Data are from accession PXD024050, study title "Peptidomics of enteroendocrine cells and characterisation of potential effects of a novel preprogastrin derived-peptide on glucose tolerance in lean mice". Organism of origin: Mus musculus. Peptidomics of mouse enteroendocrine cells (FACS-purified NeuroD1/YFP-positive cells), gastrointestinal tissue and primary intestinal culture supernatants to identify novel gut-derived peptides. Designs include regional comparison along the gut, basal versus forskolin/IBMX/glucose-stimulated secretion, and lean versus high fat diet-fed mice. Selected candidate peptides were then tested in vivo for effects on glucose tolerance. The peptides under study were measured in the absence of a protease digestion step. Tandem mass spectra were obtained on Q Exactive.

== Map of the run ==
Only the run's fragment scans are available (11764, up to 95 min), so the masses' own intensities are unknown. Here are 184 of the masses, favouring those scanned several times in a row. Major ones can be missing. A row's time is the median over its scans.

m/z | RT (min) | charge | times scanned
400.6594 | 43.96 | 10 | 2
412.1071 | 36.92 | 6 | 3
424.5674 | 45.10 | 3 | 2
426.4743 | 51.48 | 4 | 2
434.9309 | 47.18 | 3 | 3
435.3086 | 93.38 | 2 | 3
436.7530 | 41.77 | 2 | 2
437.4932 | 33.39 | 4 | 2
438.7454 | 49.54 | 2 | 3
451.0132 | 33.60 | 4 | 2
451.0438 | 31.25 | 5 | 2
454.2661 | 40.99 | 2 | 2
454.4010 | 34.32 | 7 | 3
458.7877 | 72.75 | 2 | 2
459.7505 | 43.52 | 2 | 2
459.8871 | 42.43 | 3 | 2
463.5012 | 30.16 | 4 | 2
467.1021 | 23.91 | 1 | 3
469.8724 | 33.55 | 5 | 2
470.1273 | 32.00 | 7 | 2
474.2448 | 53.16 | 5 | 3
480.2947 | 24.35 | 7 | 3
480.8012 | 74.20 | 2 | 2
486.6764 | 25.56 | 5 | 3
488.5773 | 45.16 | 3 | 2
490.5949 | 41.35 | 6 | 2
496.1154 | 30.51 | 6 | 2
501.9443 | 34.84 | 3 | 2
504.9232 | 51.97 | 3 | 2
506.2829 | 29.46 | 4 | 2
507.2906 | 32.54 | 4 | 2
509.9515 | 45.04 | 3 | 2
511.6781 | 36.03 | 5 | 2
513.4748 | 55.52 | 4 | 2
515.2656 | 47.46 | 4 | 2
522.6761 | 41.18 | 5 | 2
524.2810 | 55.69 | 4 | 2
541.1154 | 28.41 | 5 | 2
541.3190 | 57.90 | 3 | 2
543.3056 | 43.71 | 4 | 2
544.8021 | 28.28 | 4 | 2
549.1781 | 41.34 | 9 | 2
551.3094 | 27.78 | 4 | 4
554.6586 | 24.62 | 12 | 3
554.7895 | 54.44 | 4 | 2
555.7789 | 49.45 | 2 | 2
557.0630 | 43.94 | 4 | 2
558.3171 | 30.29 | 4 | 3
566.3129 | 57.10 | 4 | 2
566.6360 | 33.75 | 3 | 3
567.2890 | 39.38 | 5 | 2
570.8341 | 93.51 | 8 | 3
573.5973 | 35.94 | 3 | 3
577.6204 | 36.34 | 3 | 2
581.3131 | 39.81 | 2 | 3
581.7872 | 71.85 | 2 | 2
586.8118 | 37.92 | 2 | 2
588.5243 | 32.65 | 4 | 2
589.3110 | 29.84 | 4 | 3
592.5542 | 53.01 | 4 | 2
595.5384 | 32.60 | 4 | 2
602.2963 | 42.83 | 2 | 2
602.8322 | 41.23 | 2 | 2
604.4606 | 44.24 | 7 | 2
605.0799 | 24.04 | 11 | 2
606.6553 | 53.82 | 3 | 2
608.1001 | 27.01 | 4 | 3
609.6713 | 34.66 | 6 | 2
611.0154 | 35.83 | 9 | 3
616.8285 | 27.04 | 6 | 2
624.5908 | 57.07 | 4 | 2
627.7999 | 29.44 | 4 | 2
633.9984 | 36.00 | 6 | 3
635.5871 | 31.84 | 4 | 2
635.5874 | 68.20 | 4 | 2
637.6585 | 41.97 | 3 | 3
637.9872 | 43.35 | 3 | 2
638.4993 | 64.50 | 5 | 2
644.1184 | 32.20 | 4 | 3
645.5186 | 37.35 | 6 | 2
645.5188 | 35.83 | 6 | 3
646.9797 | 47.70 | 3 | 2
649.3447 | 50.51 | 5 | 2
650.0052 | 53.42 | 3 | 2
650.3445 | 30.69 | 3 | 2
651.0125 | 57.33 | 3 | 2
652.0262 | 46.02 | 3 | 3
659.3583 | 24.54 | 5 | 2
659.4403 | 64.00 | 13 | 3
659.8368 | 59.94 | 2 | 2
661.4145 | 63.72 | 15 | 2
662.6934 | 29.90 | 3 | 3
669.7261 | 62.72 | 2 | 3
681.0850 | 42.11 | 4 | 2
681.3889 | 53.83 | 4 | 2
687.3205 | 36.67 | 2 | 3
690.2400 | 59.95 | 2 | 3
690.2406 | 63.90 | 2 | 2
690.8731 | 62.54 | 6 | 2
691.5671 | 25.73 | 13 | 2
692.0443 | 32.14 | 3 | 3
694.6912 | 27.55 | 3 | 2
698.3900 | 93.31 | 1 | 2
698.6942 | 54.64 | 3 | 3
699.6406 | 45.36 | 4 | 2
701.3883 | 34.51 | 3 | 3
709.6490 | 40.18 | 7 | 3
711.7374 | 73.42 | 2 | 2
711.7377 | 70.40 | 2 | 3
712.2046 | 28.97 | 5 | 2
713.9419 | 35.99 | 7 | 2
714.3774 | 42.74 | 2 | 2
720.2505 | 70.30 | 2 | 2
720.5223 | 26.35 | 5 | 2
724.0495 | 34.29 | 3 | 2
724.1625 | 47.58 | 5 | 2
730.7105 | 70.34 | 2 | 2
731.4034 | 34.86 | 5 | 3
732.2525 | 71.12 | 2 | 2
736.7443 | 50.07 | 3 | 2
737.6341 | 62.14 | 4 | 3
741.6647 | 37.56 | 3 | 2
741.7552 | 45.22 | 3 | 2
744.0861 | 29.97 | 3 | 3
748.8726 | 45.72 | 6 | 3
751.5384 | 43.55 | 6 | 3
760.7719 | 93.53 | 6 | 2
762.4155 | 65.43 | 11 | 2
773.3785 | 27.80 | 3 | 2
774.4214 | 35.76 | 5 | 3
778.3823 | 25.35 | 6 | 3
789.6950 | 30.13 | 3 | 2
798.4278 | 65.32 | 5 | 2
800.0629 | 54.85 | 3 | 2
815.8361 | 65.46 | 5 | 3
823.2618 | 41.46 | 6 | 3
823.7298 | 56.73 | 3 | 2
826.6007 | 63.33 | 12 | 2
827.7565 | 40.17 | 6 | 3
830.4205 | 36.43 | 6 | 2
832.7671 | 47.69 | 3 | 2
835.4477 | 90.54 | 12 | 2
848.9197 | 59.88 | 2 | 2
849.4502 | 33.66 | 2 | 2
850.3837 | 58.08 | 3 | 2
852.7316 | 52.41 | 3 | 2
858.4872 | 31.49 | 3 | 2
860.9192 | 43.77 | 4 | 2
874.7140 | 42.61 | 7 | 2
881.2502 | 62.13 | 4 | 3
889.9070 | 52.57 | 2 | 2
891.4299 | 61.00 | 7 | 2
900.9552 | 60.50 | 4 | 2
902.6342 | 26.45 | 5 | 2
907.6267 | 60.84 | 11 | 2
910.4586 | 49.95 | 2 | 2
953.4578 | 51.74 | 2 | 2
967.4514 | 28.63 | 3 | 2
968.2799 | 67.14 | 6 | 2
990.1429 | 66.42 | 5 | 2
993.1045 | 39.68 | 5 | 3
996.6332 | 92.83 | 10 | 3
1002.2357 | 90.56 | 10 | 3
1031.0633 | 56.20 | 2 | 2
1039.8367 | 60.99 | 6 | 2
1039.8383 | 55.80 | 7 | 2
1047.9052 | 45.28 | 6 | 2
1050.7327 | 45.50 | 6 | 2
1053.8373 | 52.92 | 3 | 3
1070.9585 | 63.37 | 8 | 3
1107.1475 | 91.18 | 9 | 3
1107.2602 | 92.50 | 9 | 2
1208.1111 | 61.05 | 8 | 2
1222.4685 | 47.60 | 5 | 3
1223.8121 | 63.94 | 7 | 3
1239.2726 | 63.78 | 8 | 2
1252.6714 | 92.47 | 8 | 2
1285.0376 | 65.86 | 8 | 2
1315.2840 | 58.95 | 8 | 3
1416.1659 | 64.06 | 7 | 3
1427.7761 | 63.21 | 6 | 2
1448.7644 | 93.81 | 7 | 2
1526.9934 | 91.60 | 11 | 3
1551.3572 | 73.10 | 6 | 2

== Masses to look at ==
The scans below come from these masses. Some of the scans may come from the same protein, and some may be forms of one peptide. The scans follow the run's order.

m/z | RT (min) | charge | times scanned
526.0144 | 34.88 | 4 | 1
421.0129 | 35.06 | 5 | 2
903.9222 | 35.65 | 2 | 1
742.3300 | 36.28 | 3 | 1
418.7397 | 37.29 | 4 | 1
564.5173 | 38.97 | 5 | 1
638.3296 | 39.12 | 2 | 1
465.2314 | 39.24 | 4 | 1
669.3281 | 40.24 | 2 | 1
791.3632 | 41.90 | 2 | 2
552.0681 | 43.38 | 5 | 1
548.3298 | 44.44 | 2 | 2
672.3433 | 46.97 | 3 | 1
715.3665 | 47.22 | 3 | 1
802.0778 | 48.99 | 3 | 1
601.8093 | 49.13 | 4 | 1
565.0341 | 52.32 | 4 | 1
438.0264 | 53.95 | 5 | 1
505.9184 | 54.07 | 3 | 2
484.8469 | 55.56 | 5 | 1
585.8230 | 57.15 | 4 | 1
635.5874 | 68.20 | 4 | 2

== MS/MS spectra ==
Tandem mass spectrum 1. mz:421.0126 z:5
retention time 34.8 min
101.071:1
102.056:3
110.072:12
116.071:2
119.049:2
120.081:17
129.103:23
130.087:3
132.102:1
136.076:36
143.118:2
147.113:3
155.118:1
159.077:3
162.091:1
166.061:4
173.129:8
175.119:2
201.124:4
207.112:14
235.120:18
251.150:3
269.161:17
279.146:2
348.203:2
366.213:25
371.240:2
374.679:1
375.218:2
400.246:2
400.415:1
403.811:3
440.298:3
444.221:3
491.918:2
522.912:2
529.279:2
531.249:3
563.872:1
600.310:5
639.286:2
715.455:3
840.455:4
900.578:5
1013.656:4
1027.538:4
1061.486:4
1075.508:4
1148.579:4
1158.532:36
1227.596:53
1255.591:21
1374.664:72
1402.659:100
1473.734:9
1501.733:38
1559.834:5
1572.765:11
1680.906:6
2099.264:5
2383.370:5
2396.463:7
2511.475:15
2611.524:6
Call: SRHEEHERPPFVAYPHL
Probability correct: 99%
Labelled peaks: 102.056 is imm(E) | 110.072 is imm(H) | 120.081 is imm(F) | 132.102 is y(1) | 136.076 is imm(Y) | 235.120 is int. PH | 251.150 is y(2)-18 | 269.161 is y(2) | 348.203 is y(3)-18 | 366.213 is y(3) | 529.279 is y(4) | 531.249 is b(8)^2+ | 600.310 is y(5) | 639.286 is b(5) | 1061.486 is b(8) | 1158.532 is b(9) | 1227.596 is a(10) | 1255.591 is b(10) | 1374.664 is a(11) | 1402.659 is b(11) | 1473.734 is a(12) | 1501.733 is b(12) | 1572.765 is b(13)

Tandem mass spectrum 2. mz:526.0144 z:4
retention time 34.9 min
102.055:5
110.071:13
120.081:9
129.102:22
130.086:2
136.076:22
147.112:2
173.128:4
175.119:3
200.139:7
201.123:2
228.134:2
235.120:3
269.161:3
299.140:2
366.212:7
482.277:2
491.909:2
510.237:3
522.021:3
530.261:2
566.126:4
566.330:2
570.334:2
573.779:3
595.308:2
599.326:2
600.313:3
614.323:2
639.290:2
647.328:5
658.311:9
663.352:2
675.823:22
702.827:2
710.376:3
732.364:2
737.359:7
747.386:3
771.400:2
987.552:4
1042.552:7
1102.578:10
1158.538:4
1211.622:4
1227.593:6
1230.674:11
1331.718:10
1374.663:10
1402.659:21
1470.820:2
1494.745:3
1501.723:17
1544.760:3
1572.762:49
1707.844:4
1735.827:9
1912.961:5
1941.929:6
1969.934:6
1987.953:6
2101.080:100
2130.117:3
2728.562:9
Same neutral mass as scan 1, at another charge and at about the same time. The peaks in common include that scan's b(9), b(11), b(12), b(13), y(2), y(3) and y(5).
Call: SRHEEHERPPFVAYPHL
Probability correct: 99%
Labelled peaks: 102.055 is imm(E) | 110.071 is imm(H) | 120.081 is imm(F) | 136.076 is imm(Y) | 269.161 is y(2) | 366.212 is y(3) | 510.237 is b(4) | 600.313 is y(5) | 663.352 is y(11)^2+ | 1158.538 is b(9) | 1374.663 is a(11) | 1402.659 is b(11) | 1501.723 is b(12) | 1544.760 is a(13) | 1572.762 is b(13) | 1735.827 is b(14) | 1969.934 is b(16)

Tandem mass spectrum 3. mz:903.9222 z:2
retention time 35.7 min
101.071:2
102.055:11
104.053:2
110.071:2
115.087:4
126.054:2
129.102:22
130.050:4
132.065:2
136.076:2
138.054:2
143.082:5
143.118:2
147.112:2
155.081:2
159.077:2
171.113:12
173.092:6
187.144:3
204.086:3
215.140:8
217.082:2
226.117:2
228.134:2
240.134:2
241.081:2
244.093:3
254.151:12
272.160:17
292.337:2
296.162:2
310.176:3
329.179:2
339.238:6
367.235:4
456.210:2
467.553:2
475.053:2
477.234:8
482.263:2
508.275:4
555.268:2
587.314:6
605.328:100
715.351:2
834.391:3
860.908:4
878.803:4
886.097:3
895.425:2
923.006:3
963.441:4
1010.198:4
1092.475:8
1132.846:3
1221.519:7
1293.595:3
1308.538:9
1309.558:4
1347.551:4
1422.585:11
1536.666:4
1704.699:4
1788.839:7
Call: VATLNSEEENDPPTYK
Probability correct: 99%
Labelled peaks: 102.055 is imm(E) | 129.102 is y(1)-18 | 136.076 is imm(Y) | 143.118 is a(2) | 147.112 is y(1) | 155.081 is int. AT-18 | 171.113 is b(2) | 173.092 is int. AT | 187.144 is int. TL-28 | 215.140 is int. TL | 217.082 is int. SE | 228.134 is int. LN | 244.093 is int. EN | 254.151 is b(3)-18 | 272.160 is b(3) | 310.176 is y(2) | 329.179 is int. TLN | 367.235 is b(4)-18 | 482.263 is b(5)-17 | 508.275 is y(4) | 587.314 is y(5)-18 | 605.328 is y(5) | 715.351 is b(7) | 834.391 is y(7) | 895.425 is p-17^2+ | 963.441 is y(8) | 1092.475 is y(9) | 1221.519 is y(10) | 1308.538 is y(11) | 1422.585 is y(12)

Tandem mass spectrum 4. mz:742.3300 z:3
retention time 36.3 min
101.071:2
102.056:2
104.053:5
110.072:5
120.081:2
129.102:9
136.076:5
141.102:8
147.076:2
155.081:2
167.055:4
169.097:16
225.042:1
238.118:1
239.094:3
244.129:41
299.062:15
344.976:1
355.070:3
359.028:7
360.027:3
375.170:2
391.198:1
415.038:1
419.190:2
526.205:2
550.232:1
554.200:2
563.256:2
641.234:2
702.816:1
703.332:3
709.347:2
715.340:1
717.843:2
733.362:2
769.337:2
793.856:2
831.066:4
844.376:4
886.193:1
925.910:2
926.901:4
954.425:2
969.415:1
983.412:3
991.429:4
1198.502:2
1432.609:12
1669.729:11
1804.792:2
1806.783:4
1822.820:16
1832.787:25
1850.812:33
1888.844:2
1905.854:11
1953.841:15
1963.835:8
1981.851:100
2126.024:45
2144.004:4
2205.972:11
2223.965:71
Call: (ac)-MENHSKQTEAPHPGTYMPAG
Probability correct: 99%
Labelled peaks: 101.071 is imm(Q) | 102.056 is imm(E) | 104.053 is imm(M) | 110.072 is imm(H) | 136.076 is imm(Y) | 141.102 is int. AP-28 | 147.076 is y(2) | 155.081 is int. PG | 169.097 is int. AP | 244.129 is y(3) | 375.170 is y(4) | 419.190 is int. PGTY | 526.205 is a(4) | 550.232 is int. PGTYM | 554.200 is b(4) | 641.234 is b(5) | 793.856 is b(14)^2+ | 844.376 is b(15)^2+ | 925.910 is b(16)^2+ | 991.429 is b(17)^2+ | 1669.729 is b(15)-18 | 1822.820 is a(16) | 1832.787 is b(16)-18 | 1850.812 is b(16) | 1905.854 is y(18)-17 | 1963.835 is b(17)-18 | 1981.851 is b(17)

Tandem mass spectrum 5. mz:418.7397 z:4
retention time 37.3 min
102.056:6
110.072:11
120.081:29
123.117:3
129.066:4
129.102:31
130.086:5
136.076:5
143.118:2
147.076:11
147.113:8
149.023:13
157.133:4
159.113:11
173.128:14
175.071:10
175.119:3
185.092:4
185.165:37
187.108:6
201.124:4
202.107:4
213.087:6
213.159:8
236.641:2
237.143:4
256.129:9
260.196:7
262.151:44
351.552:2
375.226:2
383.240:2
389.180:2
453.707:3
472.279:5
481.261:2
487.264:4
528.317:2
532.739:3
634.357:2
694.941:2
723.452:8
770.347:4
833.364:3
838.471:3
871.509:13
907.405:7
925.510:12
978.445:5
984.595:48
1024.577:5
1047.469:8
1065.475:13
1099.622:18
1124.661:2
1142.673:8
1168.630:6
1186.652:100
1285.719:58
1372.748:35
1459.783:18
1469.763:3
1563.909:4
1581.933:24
Call: LVSSVSDLPKRLDSR
Probability correct: 99%
Labelled peaks: 147.076 is int. SS-28 | 159.113 is int. VS-28 | 175.071 is int. SS | 175.119 is y(1) | 185.165 is a(2) | 187.108 is int. VS | 213.159 is b(2) | 262.151 is y(2) | 487.264 is y(13)^3+ | 634.357 is y(11)-18^2+ | 871.509 is y(7) | 984.595 is y(8) | 1099.622 is y(9) | 1186.652 is y(10) | 1285.719 is y(11) | 1372.748 is y(12) | 1459.783 is y(13)

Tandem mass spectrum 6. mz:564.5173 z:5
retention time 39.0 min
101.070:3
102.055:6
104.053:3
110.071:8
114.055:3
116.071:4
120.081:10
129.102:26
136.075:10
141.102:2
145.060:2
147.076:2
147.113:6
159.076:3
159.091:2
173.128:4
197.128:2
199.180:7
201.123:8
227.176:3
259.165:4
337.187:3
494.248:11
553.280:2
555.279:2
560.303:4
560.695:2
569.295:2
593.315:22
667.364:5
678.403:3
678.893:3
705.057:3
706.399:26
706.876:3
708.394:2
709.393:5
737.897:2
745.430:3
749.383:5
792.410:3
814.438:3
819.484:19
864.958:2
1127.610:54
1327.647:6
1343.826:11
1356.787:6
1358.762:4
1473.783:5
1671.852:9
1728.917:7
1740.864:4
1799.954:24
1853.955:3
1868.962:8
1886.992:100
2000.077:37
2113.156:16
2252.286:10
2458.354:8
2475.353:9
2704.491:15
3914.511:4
Call: ARHEVLLISAEQDKRAVERLEVEK
Probability correct: 90%
Labelled peaks: 101.070 is imm(Q) | 102.055 is imm(E) | 110.071 is imm(H) | 129.102 is y(1)-18 | 147.113 is y(1) | 159.076 is int. SA | 173.128 is int. IS-28 | 199.180 is int. LL-28 | 201.123 is int. IS | 227.176 is int. LL | 494.248 is b(4) | 593.315 is b(5) | 667.364 is y(17)^3+ | 678.403 is a(6) | 678.893 is y(11)^2+ | 705.057 is y(18)^3+ | 706.399 is b(6) | 819.484 is b(7) | 864.958 is y(14)^2+ | 1356.787 is y(11) | 1728.917 is y(14) | 1799.954 is y(15) | 1868.962 is y(16)-18 | 1886.992 is y(16) | 2000.077 is y(17) | 2113.156 is y(18)

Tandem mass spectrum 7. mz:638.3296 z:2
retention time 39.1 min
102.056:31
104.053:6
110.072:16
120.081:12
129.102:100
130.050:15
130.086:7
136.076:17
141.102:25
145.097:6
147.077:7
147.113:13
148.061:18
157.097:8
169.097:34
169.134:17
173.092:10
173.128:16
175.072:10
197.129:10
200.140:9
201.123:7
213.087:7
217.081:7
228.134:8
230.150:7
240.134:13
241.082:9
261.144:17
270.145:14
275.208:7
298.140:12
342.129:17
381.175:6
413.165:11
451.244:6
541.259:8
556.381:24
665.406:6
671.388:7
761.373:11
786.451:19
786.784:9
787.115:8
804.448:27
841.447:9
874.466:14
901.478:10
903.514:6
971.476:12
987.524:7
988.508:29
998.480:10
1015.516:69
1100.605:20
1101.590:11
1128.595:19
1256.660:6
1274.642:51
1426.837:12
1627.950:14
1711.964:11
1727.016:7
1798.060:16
Call: SSLNLRETNLE
Probability correct: 99%
Labelled peaks: 102.056 is imm(E) | 130.050 is y(1)-18 | 147.077 is a(2) | 148.061 is y(1) | 175.072 is b(2) | 261.144 is y(2) | 270.145 is b(3)-18 | 451.244 is b(8)^2+ | 671.388 is b(6) | 761.373 is y(6) | 874.466 is y(7) | 901.478 is b(8) | 971.476 is y(8)-17 | 987.524 is a(9) | 988.508 is y(8) | 998.480 is b(9)-17 | 1015.516 is b(9) | 1100.605 is a(10) | 1101.590 is y(9) | 1128.595 is b(10)

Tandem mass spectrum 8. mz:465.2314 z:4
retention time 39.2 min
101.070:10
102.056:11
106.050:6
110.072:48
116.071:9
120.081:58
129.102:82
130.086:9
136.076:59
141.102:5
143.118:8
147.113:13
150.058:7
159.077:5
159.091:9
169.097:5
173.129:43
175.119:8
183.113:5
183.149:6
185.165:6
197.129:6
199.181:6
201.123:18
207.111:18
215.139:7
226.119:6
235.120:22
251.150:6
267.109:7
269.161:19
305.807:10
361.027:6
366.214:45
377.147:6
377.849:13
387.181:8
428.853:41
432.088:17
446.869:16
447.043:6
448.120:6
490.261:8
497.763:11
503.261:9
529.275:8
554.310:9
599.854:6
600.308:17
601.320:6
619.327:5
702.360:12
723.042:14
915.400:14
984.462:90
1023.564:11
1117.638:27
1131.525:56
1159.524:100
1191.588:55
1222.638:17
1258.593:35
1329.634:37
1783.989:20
Relative to scan 1, the neutral mass is about 243.13 Da lighter. Shared peaks include that scan's y(2), y(3), y(4) and y(5). Shifted by that mass: scan 1's b(9) to 915.400 (b(7) here), b(11) to 1159.524 (b(9) here), b(12) to 1258.593 (b(10) here), b(13) to 1329.634 (b(11) here).
Call: HEEHERPPFVAYPHL
Probability correct: 99%
Labelled peaks: 102.056 is imm(E) | 110.072 is imm(H) | 120.081 is imm(F) | 136.076 is imm(Y) | 251.150 is y(2)-18 | 267.109 is b(2) | 269.161 is y(2) | 305.807 is b(7)^3+ | 366.214 is y(3) | 387.181 is b(9)^3+ | 529.275 is y(4) | 600.308 is y(5) | 915.400 is b(7) | 1131.525 is a(9) | 1159.524 is b(9) | 1258.593 is b(10) | 1329.634 is b(11)

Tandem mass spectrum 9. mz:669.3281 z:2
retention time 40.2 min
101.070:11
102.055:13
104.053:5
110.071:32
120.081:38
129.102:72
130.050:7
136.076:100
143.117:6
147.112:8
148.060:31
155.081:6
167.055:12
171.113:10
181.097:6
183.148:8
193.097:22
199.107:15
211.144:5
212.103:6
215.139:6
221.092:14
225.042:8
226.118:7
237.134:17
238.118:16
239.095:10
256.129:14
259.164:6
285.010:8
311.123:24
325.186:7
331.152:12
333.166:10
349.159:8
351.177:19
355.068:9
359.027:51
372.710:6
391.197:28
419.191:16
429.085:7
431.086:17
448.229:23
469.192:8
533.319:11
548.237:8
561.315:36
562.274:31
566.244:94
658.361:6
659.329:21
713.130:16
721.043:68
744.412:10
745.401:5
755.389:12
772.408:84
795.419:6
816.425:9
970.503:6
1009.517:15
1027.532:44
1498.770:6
Call: NPHVNPLPTGYE
Probability correct: 99%
Labelled peaks: 102.055 is imm(E) | 110.071 is imm(H) | 130.050 is y(1)-18 | 136.076 is imm(Y) | 148.060 is y(1) | 171.113 is int. PT-28 | 181.097 is int. PT-18 | 183.148 is int. PL-28 | 193.097 is int. GY-28 | 199.107 is int. PT | 211.144 is int. PL | 212.103 is b(2) | 221.092 is int. GY | 237.134 is int. HV | 238.118 is int. PTG-18 | 256.129 is int. PTG | 311.123 is y(2) | 325.186 is int. NPL | 331.152 is b(3)-18 | 349.159 is b(3) | 351.177 is int. HVN | 419.191 is int. PTGY | 448.229 is b(4) | 469.192 is y(4) | 548.237 is y(5)-18 | 562.274 is b(5) | 566.244 is y(5) | 658.361 is int. PHVNPL | 659.329 is b(6) | 744.412 is a(7) | 755.389 is b(7)-17 | 772.408 is b(7) | 970.503 is b(9) | 1009.517 is b(10)-18 | 1027.532 is b(10)

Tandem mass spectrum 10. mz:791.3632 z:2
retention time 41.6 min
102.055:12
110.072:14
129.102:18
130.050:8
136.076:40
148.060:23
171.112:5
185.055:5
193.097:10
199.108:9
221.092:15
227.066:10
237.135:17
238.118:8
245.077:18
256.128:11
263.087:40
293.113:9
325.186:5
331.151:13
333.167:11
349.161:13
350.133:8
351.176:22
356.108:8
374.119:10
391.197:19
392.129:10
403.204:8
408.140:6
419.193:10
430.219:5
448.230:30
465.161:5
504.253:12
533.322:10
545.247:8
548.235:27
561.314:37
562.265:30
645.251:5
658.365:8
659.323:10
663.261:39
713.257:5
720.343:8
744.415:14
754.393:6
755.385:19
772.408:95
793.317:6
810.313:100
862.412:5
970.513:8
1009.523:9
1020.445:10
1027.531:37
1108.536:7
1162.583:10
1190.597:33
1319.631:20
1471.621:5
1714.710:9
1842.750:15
Against scan 9, this peptide measures about 244.07 Da heavier. Recurring here: scan 9's b(3), b(4), b(6), b(7), b(9), b(10) and y(1). Moved by the same mass: that scan's y(4) to 713.257 (y(6) here), y(5) to 810.313 (y(7) here).
Call: NPHVNPLPTGYEDE
Probability correct: 99%
Labelled peaks: 102.055 is imm(E) | 110.072 is imm(H) | 130.050 is y(1)-18 | 136.076 is imm(Y) | 148.060 is y(1) | 171.112 is int. PT-28 | 193.097 is int. GY-28 | 199.108 is int. PT | 221.092 is int. GY | 237.135 is int. HV | 238.118 is int. PTG-18 | 245.077 is y(2)-18 | 256.128 is int. PTG | 263.087 is y(2) | 293.113 is int. YE | 325.186 is int. NPL | 331.151 is b(3)-18 | 349.161 is b(3) | 350.133 is int. GYE | 351.176 is int. HVN | 374.119 is y(3)-18 | 392.129 is y(3) | 408.140 is int. YED | 419.193 is int. PTGY | 430.219 is b(4)-18 | 448.230 is b(4) | 465.161 is int. GYED | 545.247 is b(5)-17 | 548.235 is int. PTGYE | 658.365 is int. PHVNPL | 659.323 is b(6) | 663.261 is int. PTGYED | 713.257 is y(6) | 744.415 is a(7) | 754.393 is b(7)-18 | 755.385 is b(7)-17 | 772.408 is b(7) | 810.313 is y(7) | 970.513 is b(9) | 1009.523 is b(10)-18 | 1020.445 is y(9) | 1027.531 is b(10) | 1190.597 is b(11) | 1319.631 is b(12)

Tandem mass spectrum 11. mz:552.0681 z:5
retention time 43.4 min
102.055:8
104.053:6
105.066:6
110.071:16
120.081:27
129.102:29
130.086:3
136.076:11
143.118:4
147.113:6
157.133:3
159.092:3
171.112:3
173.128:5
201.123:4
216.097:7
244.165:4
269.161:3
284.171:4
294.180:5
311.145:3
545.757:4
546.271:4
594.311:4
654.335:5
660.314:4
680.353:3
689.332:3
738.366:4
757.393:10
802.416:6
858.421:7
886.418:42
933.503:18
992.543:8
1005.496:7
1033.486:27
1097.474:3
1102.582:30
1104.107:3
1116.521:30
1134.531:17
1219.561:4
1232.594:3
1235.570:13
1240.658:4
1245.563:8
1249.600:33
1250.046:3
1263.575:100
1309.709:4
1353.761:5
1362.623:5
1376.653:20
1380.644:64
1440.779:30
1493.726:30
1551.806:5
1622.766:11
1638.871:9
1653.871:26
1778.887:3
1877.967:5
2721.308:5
Call: RRMSPEEFTEIMNQREQFYHK
Probability correct: 90%
Labelled peaks: 102.055 is imm(E) | 104.053 is imm(M) | 110.071 is imm(H) | 120.081 is imm(F) | 129.102 is y(1)-18 | 130.086 is y(1)-17 | 136.076 is imm(Y) | 147.113 is y(1) | 284.171 is y(2) | 738.366 is y(11)-18^2+ | 858.421 is a(7) | 886.418 is b(7) | 1005.496 is a(8) | 1033.486 is b(8) | 1116.521 is b(9)-18 | 1134.531 is b(9) | 1245.563 is b(10)-18 | 1249.600 is y(9) | 1263.575 is b(10) | 1362.623 is y(10)-18 | 1376.653 is b(11) | 1380.644 is y(10) | 1493.726 is y(11) | 1622.766 is y(12)

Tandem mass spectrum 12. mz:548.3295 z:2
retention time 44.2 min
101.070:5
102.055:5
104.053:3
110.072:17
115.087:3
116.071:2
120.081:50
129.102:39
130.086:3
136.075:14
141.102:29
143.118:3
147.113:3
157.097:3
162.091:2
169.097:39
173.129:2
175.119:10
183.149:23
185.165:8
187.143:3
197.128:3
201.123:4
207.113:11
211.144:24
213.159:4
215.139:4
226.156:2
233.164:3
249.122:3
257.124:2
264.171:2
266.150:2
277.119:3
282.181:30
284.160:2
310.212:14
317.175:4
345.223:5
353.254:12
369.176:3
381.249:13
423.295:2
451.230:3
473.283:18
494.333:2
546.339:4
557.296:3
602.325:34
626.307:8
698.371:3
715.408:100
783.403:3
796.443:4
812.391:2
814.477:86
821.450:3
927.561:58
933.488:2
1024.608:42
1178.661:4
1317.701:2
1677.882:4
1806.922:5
Call: APLVLEQGLR
Probability correct: 99%
Labelled peaks: 101.070 is imm(Q) | 102.055 is imm(E) | 141.102 is a(2) | 169.097 is b(2) | 175.119 is y(1) | 183.149 is int. PL-28 | 185.165 is int. LV-28 | 211.144 is int. PL | 213.159 is int. LV | 264.171 is b(3)-18 | 282.181 is b(3) | 310.212 is int. PLV | 345.223 is y(3) | 353.254 is a(4) | 381.249 is b(4) | 423.295 is int. PLVL | 473.283 is y(4) | 494.333 is b(5) | 602.325 is y(5) | 715.408 is y(6) | 814.477 is y(7) | 927.561 is y(8) | 1024.608 is y(9)

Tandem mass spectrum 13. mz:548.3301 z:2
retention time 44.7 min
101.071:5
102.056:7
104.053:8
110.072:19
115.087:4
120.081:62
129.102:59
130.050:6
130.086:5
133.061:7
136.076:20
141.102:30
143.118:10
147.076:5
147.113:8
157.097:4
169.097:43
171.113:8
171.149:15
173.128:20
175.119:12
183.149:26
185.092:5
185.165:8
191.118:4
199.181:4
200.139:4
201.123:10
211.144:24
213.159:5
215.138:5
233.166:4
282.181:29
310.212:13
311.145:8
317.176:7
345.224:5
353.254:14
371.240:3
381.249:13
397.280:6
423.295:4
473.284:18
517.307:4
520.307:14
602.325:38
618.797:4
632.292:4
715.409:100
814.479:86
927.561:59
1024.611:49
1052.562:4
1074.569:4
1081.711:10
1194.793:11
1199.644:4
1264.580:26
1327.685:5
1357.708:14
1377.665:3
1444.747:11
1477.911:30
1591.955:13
Same precursor as scan 12. Shared peaks include that scan's y(1), y(3), y(4), y(5), y(6), y(7), y(8) and y(9).
Call: APLVLEQGLR
Probability correct: 99%
Labelled peaks: 101.071 is imm(Q) | 102.056 is imm(E) | 141.102 is a(2) | 143.118 is int. GL-28 | 169.097 is b(2) | 171.113 is int. GL | 175.119 is y(1) | 183.149 is int. PL-28 | 185.165 is int. LV-28 | 211.144 is int. PL | 213.159 is int. LV | 282.181 is b(3) | 310.212 is int. PLV | 345.224 is y(3) | 353.254 is a(4) | 381.249 is b(4) | 423.295 is int. PLVL | 473.284 is y(4) | 602.325 is y(5) | 715.409 is y(6) | 814.479 is y(7) | 927.561 is y(8) | 1024.611 is y(9)

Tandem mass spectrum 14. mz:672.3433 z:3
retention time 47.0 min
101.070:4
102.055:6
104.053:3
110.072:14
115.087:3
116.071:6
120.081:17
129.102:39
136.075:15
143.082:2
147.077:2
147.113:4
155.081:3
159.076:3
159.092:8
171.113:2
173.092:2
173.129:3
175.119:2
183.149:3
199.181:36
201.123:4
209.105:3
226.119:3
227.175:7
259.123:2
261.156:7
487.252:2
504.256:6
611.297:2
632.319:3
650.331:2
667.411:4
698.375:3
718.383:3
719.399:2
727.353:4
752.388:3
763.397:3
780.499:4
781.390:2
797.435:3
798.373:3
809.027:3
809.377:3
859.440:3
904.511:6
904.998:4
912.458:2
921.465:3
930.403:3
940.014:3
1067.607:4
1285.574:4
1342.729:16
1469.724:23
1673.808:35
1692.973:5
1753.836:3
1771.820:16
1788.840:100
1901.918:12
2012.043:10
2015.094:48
Call: LIDGFPRNQDNLQGWNK
Probability correct: 99%
Labelled peaks: 101.070 is imm(Q) | 120.081 is imm(F) | 129.102 is y(1)-18 | 147.113 is y(1) | 159.092 is imm(W) | 199.181 is a(2) | 227.175 is b(2) | 261.156 is y(2) | 504.256 is y(4) | 632.319 is y(5) | 859.440 is y(7) | 1469.724 is y(12) | 1673.808 is y(14) | 1771.820 is y(15)-17 | 1788.840 is y(15) | 1901.918 is y(16)

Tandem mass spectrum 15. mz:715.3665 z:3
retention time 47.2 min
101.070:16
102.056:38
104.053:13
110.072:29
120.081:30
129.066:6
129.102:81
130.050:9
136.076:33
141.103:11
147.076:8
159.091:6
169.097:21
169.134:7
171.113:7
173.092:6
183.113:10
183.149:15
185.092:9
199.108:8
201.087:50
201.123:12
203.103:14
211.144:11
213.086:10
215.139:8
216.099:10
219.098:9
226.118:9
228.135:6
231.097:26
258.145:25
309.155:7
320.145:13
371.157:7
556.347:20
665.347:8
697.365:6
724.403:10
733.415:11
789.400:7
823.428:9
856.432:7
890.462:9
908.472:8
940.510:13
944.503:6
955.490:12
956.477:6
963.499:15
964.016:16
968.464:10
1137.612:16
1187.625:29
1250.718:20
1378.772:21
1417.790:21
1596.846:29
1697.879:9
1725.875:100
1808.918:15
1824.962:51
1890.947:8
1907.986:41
Call: KAKEVPLENQLQSMEVTEA
Probability correct: 99%
Labelled peaks: 101.070 is imm(Q) | 102.056 is imm(E) | 104.053 is imm(M) | 183.113 is b(2)-17 | 201.087 is y(2)-18 | 219.098 is y(2) | 320.145 is y(3) | 556.347 is b(5) | 724.403 is b(13)-18^2+ | 733.415 is b(13)^2+ | 963.499 is b(17)^2+ | 1137.612 is b(10) | 1250.718 is b(11) | 1378.772 is b(12) | 1596.846 is b(14) | 1725.875 is b(15) | 1824.962 is b(16) | 1907.986 is b(17)-18

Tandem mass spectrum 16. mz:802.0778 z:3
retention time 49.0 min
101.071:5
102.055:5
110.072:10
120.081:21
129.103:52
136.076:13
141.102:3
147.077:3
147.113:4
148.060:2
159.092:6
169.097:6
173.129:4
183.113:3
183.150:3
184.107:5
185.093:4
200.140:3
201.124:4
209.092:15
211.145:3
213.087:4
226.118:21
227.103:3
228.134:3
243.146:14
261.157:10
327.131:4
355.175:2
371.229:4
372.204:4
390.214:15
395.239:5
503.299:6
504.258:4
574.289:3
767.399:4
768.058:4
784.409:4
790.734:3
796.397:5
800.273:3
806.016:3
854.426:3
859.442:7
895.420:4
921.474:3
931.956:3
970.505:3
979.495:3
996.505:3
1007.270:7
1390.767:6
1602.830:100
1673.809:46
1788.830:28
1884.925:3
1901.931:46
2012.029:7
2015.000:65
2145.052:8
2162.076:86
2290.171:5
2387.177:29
Compared with scan 14, this peptide measures about 389.20 Da heavier. Shared peaks include scan 14's y(1), y(2), y(4), y(7), y(14), y(15) and y(16).
Call: NKFLIDGFPRNQDNLQGWNK
Probability correct: 99%
Labelled peaks: 101.071 is imm(Q) | 120.081 is imm(F) | 129.103 is y(1)-18 | 147.113 is y(1) | 159.092 is imm(W) | 200.140 is int. NL-28 | 226.118 is b(2)-17 | 228.134 is int. NL | 243.146 is b(2) | 261.157 is y(2) | 372.204 is b(3)-18 | 390.214 is b(3) | 503.299 is b(4) | 504.258 is y(4) | 796.397 is p-17^3+ | 859.442 is y(7) | 970.505 is b(17)-18^2+ | 979.495 is b(17)^2+ | 1673.809 is y(14) | 1788.830 is y(15) | 1884.925 is y(16)-17 | 1901.931 is y(16) | 2015.000 is y(17) | 2145.052 is y(18)-17 | 2162.076 is y(18) | 2290.171 is y(19)

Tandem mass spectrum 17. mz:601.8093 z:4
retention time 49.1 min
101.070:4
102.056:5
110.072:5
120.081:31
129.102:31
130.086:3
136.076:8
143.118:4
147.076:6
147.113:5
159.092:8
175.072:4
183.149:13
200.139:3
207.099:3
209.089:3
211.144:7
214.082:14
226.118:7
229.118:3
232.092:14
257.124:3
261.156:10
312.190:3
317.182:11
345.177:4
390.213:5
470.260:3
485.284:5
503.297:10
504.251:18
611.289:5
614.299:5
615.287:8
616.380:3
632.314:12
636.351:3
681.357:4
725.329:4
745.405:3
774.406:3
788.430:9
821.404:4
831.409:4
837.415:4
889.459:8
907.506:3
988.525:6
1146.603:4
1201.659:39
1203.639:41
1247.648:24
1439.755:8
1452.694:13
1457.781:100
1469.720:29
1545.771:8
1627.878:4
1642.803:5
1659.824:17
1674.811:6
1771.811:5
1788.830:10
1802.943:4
Same neutral mass as scan 16, in a different charge state and at about the same time. The peaks in common include scan 16's b(3), b(4), y(1), y(2), y(4) and y(15).
Call: NKFLIDGFPRNQDNLQGWNK
Probability correct: 99%
Labelled peaks: 101.070 is imm(Q) | 120.081 is imm(F) | 129.102 is y(1)-18 | 130.086 is y(1)-17 | 147.113 is y(1) | 159.092 is imm(W) | 226.118 is b(2)-17 | 261.156 is y(2) | 390.213 is b(3) | 485.284 is b(4)-18 | 503.297 is b(4) | 504.251 is y(4) | 611.289 is int. PRNQD | 615.287 is y(5)-17 | 616.380 is b(5) | 632.314 is y(5) | 725.329 is int. PRNQDN | 745.405 is y(6) | 788.430 is b(7) | 821.404 is b(14)-18^2+ | 837.415 is y(14)^2+ | 1452.694 is y(12)-17 | 1469.720 is y(12) | 1545.771 is b(13) | 1642.803 is b(14)-17 | 1659.824 is b(14) | 1771.811 is y(15)-17 | 1788.830 is y(15)

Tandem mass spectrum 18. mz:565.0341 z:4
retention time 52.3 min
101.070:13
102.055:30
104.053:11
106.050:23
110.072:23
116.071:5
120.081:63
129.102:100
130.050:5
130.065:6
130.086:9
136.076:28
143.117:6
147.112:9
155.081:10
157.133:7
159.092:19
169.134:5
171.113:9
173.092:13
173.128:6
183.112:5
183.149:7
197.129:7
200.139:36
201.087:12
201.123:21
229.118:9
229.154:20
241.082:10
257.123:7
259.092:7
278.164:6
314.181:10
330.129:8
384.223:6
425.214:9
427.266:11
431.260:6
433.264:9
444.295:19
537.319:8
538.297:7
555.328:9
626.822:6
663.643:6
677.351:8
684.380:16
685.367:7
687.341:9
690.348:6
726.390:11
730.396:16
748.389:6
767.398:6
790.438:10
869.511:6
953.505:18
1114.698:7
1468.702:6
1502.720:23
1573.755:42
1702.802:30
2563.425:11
Call: AKNLQEAEEWYKSKFADLS
Probability correct: 99%
Labelled peaks: 101.070 is imm(Q) | 102.055 is imm(E) | 106.050 is y(1) | 120.081 is imm(F) | 136.076 is imm(Y) | 159.092 is imm(W) | 173.092 is int. EA-28 | 183.112 is b(2)-17 | 200.139 is b(2) | 201.087 is int. EA | 201.123 is y(2)-18 | 229.118 is int. DL | 241.082 is int. EE-18 | 259.092 is int. EE | 278.164 is b(5)^2+ | 314.181 is b(3) | 330.129 is int. EAE | 427.266 is b(4) | 537.319 is b(5)-18 | 538.297 is b(5)-17 | 555.328 is b(5) | 684.380 is b(6) | 687.341 is y(11)^2+ | 767.398 is y(7) | 1502.720 is y(12) | 1573.755 is y(13) | 1702.802 is y(14)

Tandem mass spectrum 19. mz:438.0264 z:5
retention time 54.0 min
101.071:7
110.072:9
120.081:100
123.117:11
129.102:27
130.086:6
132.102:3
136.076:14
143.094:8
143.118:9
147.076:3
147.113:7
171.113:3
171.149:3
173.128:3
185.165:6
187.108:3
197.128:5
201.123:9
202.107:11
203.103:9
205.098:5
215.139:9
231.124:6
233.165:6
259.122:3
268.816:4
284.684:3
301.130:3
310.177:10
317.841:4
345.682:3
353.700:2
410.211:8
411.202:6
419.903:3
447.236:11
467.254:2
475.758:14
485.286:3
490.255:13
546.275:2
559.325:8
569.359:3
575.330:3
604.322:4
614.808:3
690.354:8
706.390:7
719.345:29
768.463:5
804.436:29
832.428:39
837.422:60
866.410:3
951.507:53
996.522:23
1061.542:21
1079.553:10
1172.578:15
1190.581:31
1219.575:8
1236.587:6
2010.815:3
Call: DGRFKDIFQEIFDKHYK
Probability correct: 99%
Labelled peaks: 101.071 is imm(Q) | 110.072 is imm(H) | 120.081 is imm(F) | 129.102 is y(1)-18 | 130.086 is y(1)-17 | 136.076 is imm(Y) | 147.076 is y(2)-17^2+ | 147.113 is y(1) | 301.130 is int. HY | 310.177 is y(2) | 345.682 is y(5)^2+ | 410.211 is y(6)-18^2+ | 447.236 is y(3) | 475.758 is y(7)^2+ | 490.255 is b(8)^2+ | 575.330 is y(4) | 604.322 is b(5) | 690.354 is y(5) | 719.345 is b(6) | 804.436 is a(7) | 832.428 is b(7) | 837.422 is y(6) | 1061.542 is y(8)-18 | 1079.553 is y(8) | 1190.581 is y(9)-17 | 1219.575 is b(10)-17 | 1236.587 is b(10)

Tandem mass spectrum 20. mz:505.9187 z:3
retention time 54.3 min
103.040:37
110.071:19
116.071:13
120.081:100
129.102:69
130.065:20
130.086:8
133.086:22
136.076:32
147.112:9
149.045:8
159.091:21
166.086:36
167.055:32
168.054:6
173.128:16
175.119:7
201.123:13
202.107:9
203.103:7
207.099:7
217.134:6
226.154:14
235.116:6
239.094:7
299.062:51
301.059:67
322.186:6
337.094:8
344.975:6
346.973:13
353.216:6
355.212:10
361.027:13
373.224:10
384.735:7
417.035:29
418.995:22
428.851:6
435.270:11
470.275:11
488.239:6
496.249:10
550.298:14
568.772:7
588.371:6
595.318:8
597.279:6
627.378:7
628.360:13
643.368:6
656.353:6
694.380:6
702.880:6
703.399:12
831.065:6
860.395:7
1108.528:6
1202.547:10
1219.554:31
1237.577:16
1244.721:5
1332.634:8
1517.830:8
Call: KPFPWGDGNHTLF
Probability correct: 99%
Labelled peaks: 110.071 is imm(H) | 120.081 is imm(F) | 159.091 is imm(W) | 166.086 is y(1) | 226.154 is b(2) | 355.212 is b(3)-18 | 373.224 is b(3) | 470.275 is b(4) | 568.772 is b(10)^2+ | 628.360 is a(5) | 656.353 is b(5) | 860.395 is y(8) | 1219.554 is b(11)-18 | 1237.577 is b(11) | 1332.634 is b(12)-18

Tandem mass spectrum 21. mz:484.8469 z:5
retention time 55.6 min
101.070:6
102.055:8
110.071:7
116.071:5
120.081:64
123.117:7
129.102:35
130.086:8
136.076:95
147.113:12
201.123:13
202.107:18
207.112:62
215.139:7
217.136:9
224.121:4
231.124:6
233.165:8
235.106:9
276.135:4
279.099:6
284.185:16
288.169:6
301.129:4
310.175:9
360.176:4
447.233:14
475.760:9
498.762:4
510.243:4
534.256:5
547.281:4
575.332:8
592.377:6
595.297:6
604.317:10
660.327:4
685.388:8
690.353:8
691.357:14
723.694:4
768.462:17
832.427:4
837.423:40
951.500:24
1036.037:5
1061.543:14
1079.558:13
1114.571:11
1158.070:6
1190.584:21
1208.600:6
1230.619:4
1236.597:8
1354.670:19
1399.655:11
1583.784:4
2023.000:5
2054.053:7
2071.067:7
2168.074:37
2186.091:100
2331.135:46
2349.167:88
Against scan 19, this peptide measures about 234.10 Da heavier. The peaks in common include scan 19's y(1), y(2), y(3), y(4), y(5), y(6), y(7)^2+ and y(8).
Call: AYDGRFKDIFQEIFDKHYK
Probability correct: 99%
Labelled peaks: 101.070 is imm(Q) | 102.055 is imm(E) | 110.071 is imm(H) | 120.081 is imm(F) | 129.102 is y(1)-18 | 130.086 is y(1)-17 | 136.076 is imm(Y) | 147.113 is y(1) | 207.112 is a(2) | 224.121 is y(3)^2+ | 235.106 is b(2) | 276.135 is int. FQ | 279.099 is int. YD | 288.169 is y(4)^2+ | 301.129 is int. HY | 310.175 is y(2) | 447.233 is y(3) | 475.760 is y(7)^2+ | 575.332 is y(4) | 595.297 is y(9)-18^2+ | 604.317 is y(9)^2+ | 690.353 is y(5) | 837.423 is y(6) | 1036.037 is y(16)^2+ | 1061.543 is y(8)-18 | 1079.558 is y(8) | 1190.584 is y(9)-17 | 1354.670 is y(10) | 1583.784 is b(13) | 2054.053 is y(16)-17 | 2071.067 is y(16) | 2168.074 is y(17)-18 | 2186.091 is y(17) | 2331.135 is y(18)-18 | 2349.167 is y(18)

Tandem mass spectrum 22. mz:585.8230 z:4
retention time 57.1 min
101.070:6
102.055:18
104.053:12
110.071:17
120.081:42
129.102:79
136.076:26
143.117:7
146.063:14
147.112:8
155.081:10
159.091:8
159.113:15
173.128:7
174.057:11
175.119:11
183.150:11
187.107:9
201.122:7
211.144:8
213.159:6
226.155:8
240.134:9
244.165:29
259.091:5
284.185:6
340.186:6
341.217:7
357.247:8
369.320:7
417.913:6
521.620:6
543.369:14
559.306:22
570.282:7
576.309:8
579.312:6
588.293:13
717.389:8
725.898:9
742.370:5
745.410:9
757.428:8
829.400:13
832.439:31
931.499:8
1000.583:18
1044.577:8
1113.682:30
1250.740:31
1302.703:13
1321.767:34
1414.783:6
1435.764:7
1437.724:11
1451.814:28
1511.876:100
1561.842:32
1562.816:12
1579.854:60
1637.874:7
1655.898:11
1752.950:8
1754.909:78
Call: VSKDASPGSPLEKLVSSVSDLPK
Probability correct: 99%
Labelled peaks: 102.055 is imm(E) | 129.102 is y(1)-18 | 147.112 is y(1) | 159.113 is a(2) | 187.107 is b(2) | 226.155 is y(2)-18 | 244.165 is y(2) | 340.186 is int. PLE | 357.247 is y(3) | 559.306 is y(5) | 570.282 is b(6)-18 | 588.293 is b(6) | 742.370 is b(8) | 745.410 is y(7) | 829.400 is b(9) | 832.439 is y(8) | 931.499 is y(9) | 1044.577 is y(10) | 1511.876 is y(14) | 1655.898 is y(16) | 1752.950 is y(17)

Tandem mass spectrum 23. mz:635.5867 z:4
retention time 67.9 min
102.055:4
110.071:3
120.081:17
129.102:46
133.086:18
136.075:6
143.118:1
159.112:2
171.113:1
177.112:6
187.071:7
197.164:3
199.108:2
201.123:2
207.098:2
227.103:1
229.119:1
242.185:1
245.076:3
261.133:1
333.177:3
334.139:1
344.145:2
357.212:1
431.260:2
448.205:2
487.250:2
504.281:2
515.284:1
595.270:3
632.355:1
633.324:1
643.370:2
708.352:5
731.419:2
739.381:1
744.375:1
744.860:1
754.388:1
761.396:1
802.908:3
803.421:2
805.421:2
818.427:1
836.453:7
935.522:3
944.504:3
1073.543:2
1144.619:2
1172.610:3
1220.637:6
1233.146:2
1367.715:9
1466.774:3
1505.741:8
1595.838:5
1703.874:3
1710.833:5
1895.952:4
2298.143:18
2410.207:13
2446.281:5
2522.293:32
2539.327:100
Call: KIDASKSVDEVFGEVVKIFDKEG
Probability correct: 99%
Labelled peaks: 102.055 is imm(E) | 120.081 is imm(F) | 187.071 is y(2)-18 | 242.185 is b(2) | 333.177 is y(3) | 334.139 is int. FGE | 344.145 is int. VDE | 357.212 is b(3) | 448.205 is y(4) | 504.281 is int. KIFD | 515.284 is b(5) | 595.270 is y(5) | 643.370 is b(6) | 708.352 is y(6) | 744.375 is b(14)-18^2+ | 744.860 is b(14)-17^2+ | 802.908 is b(15)^2+ | 818.427 is y(7)-18 | 836.453 is y(7) | 935.522 is y(8) | 944.504 is b(9) | 1073.543 is b(10) | 1144.619 is a(11) | 1172.610 is b(11) | 1220.637 is y(11) | 1367.715 is y(12) | 1466.774 is y(13) | 1505.741 is b(14) | 1595.838 is y(14) | 1703.874 is b(16) | 1710.833 is y(15) | 2298.143 is y(21) | 2446.281 is b(22)-18 | 2539.327 is p

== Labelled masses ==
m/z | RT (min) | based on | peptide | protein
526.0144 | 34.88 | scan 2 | SRHEEHERPPFVAYPHL | Cox6a1
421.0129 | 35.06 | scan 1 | SRHEEHERPPFVAYPHL | Cox6a1
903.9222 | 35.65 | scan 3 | VATLNSEEENDPPTYK | Hdlbp
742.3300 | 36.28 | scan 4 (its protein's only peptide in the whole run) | (ac)-MENHSKQTEAPHPGTYMPAG | Plscr1 (rests on one peptide)
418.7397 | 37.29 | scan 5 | LVSSVSDLPKRLDSR | Hmgcs2
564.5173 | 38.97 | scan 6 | ARHEVLLISAEQDKRAVERLEVEK | Hdlbp
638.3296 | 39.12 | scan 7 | SSLNLRETNLE | Vim
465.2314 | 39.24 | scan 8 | HEEHERPPFVAYPHL | Cox6a1
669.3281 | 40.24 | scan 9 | NPHVNPLPTGYE | Cox6a1 (or a close relative)
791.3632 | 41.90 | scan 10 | NPHVNPLPTGYEDE | Cox6a1
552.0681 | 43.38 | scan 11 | RRMSPEEFTEIMNQREQFYHK | Hmgcs2
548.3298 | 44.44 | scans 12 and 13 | APLVLEQGLR | Hmgcs2
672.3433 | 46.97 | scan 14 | LIDGFPRNQDNLQGWNK | Cmpk1
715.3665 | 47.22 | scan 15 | KAKEVPLENQLQSMEVTEA | Sars1
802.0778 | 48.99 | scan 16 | NKFLIDGFPRNQDNLQGWNK | Cmpk1
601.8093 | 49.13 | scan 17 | NKFLIDGFPRNQDNLQGWNK | Cmpk1
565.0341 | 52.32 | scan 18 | AKNLQEAEEWYKSKFADLS | Vim
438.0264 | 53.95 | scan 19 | DGRFKDIFQEIFDKHYK | Idh2
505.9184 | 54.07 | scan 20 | KPFPWGDGNHTLF | Cox6a1
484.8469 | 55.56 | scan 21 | AYDGRFKDIFQEIFDKHYK | Idh2
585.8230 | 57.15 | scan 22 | VSKDASPGSPLEKLVSSVSDLPK | Hmgcs2
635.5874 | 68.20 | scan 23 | KIDASKSVDEVFGEVVKIFDKEG | Cmpk1

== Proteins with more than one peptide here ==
- Scans 1, 2, 8, 9, 10 and 20: 5 peptides of Cytochrome c oxidase subunit 6A1, mitochondrial (Cox6a1, P43024). These scans cover residues 63-79, 84-96 and 98-111 of its 111 residues. 1 of the peptides could also come from a close relative.
- Scans 3 and 6: 2 peptides of Vigilin (Hdlbp, Q8VDJ3). These scans cover residues 26-41 and 208-231 of its 1268 residues.
- Scans 5, 11, 12, 13 and 22: 4 peptides of Hydroxymethylglutaryl-CoA synthase, mitochondrial (Hmgcs2, P54869). These scans cover residues 222-231 and 425-473 of its 508 residues.
- Scans 7 and 18: 2 peptides of Vimentin (Vim, P20152). These scans cover residues 281-299 and 419-429 of its 466 residues.
- Scans 14, 16, 17 and 23: 3 peptides of UMP-CMP kinase (Cmpk1, Q9DBP5). These scans cover residues 87-106 and 174-196 of its 196 residues.
- Scans 19 and 21: 2 peptides of Isocitrate dehydrogenase [NADP], mitochondrial (Idh2, P54071). These scans cover residues 257-275 of its 452 residues.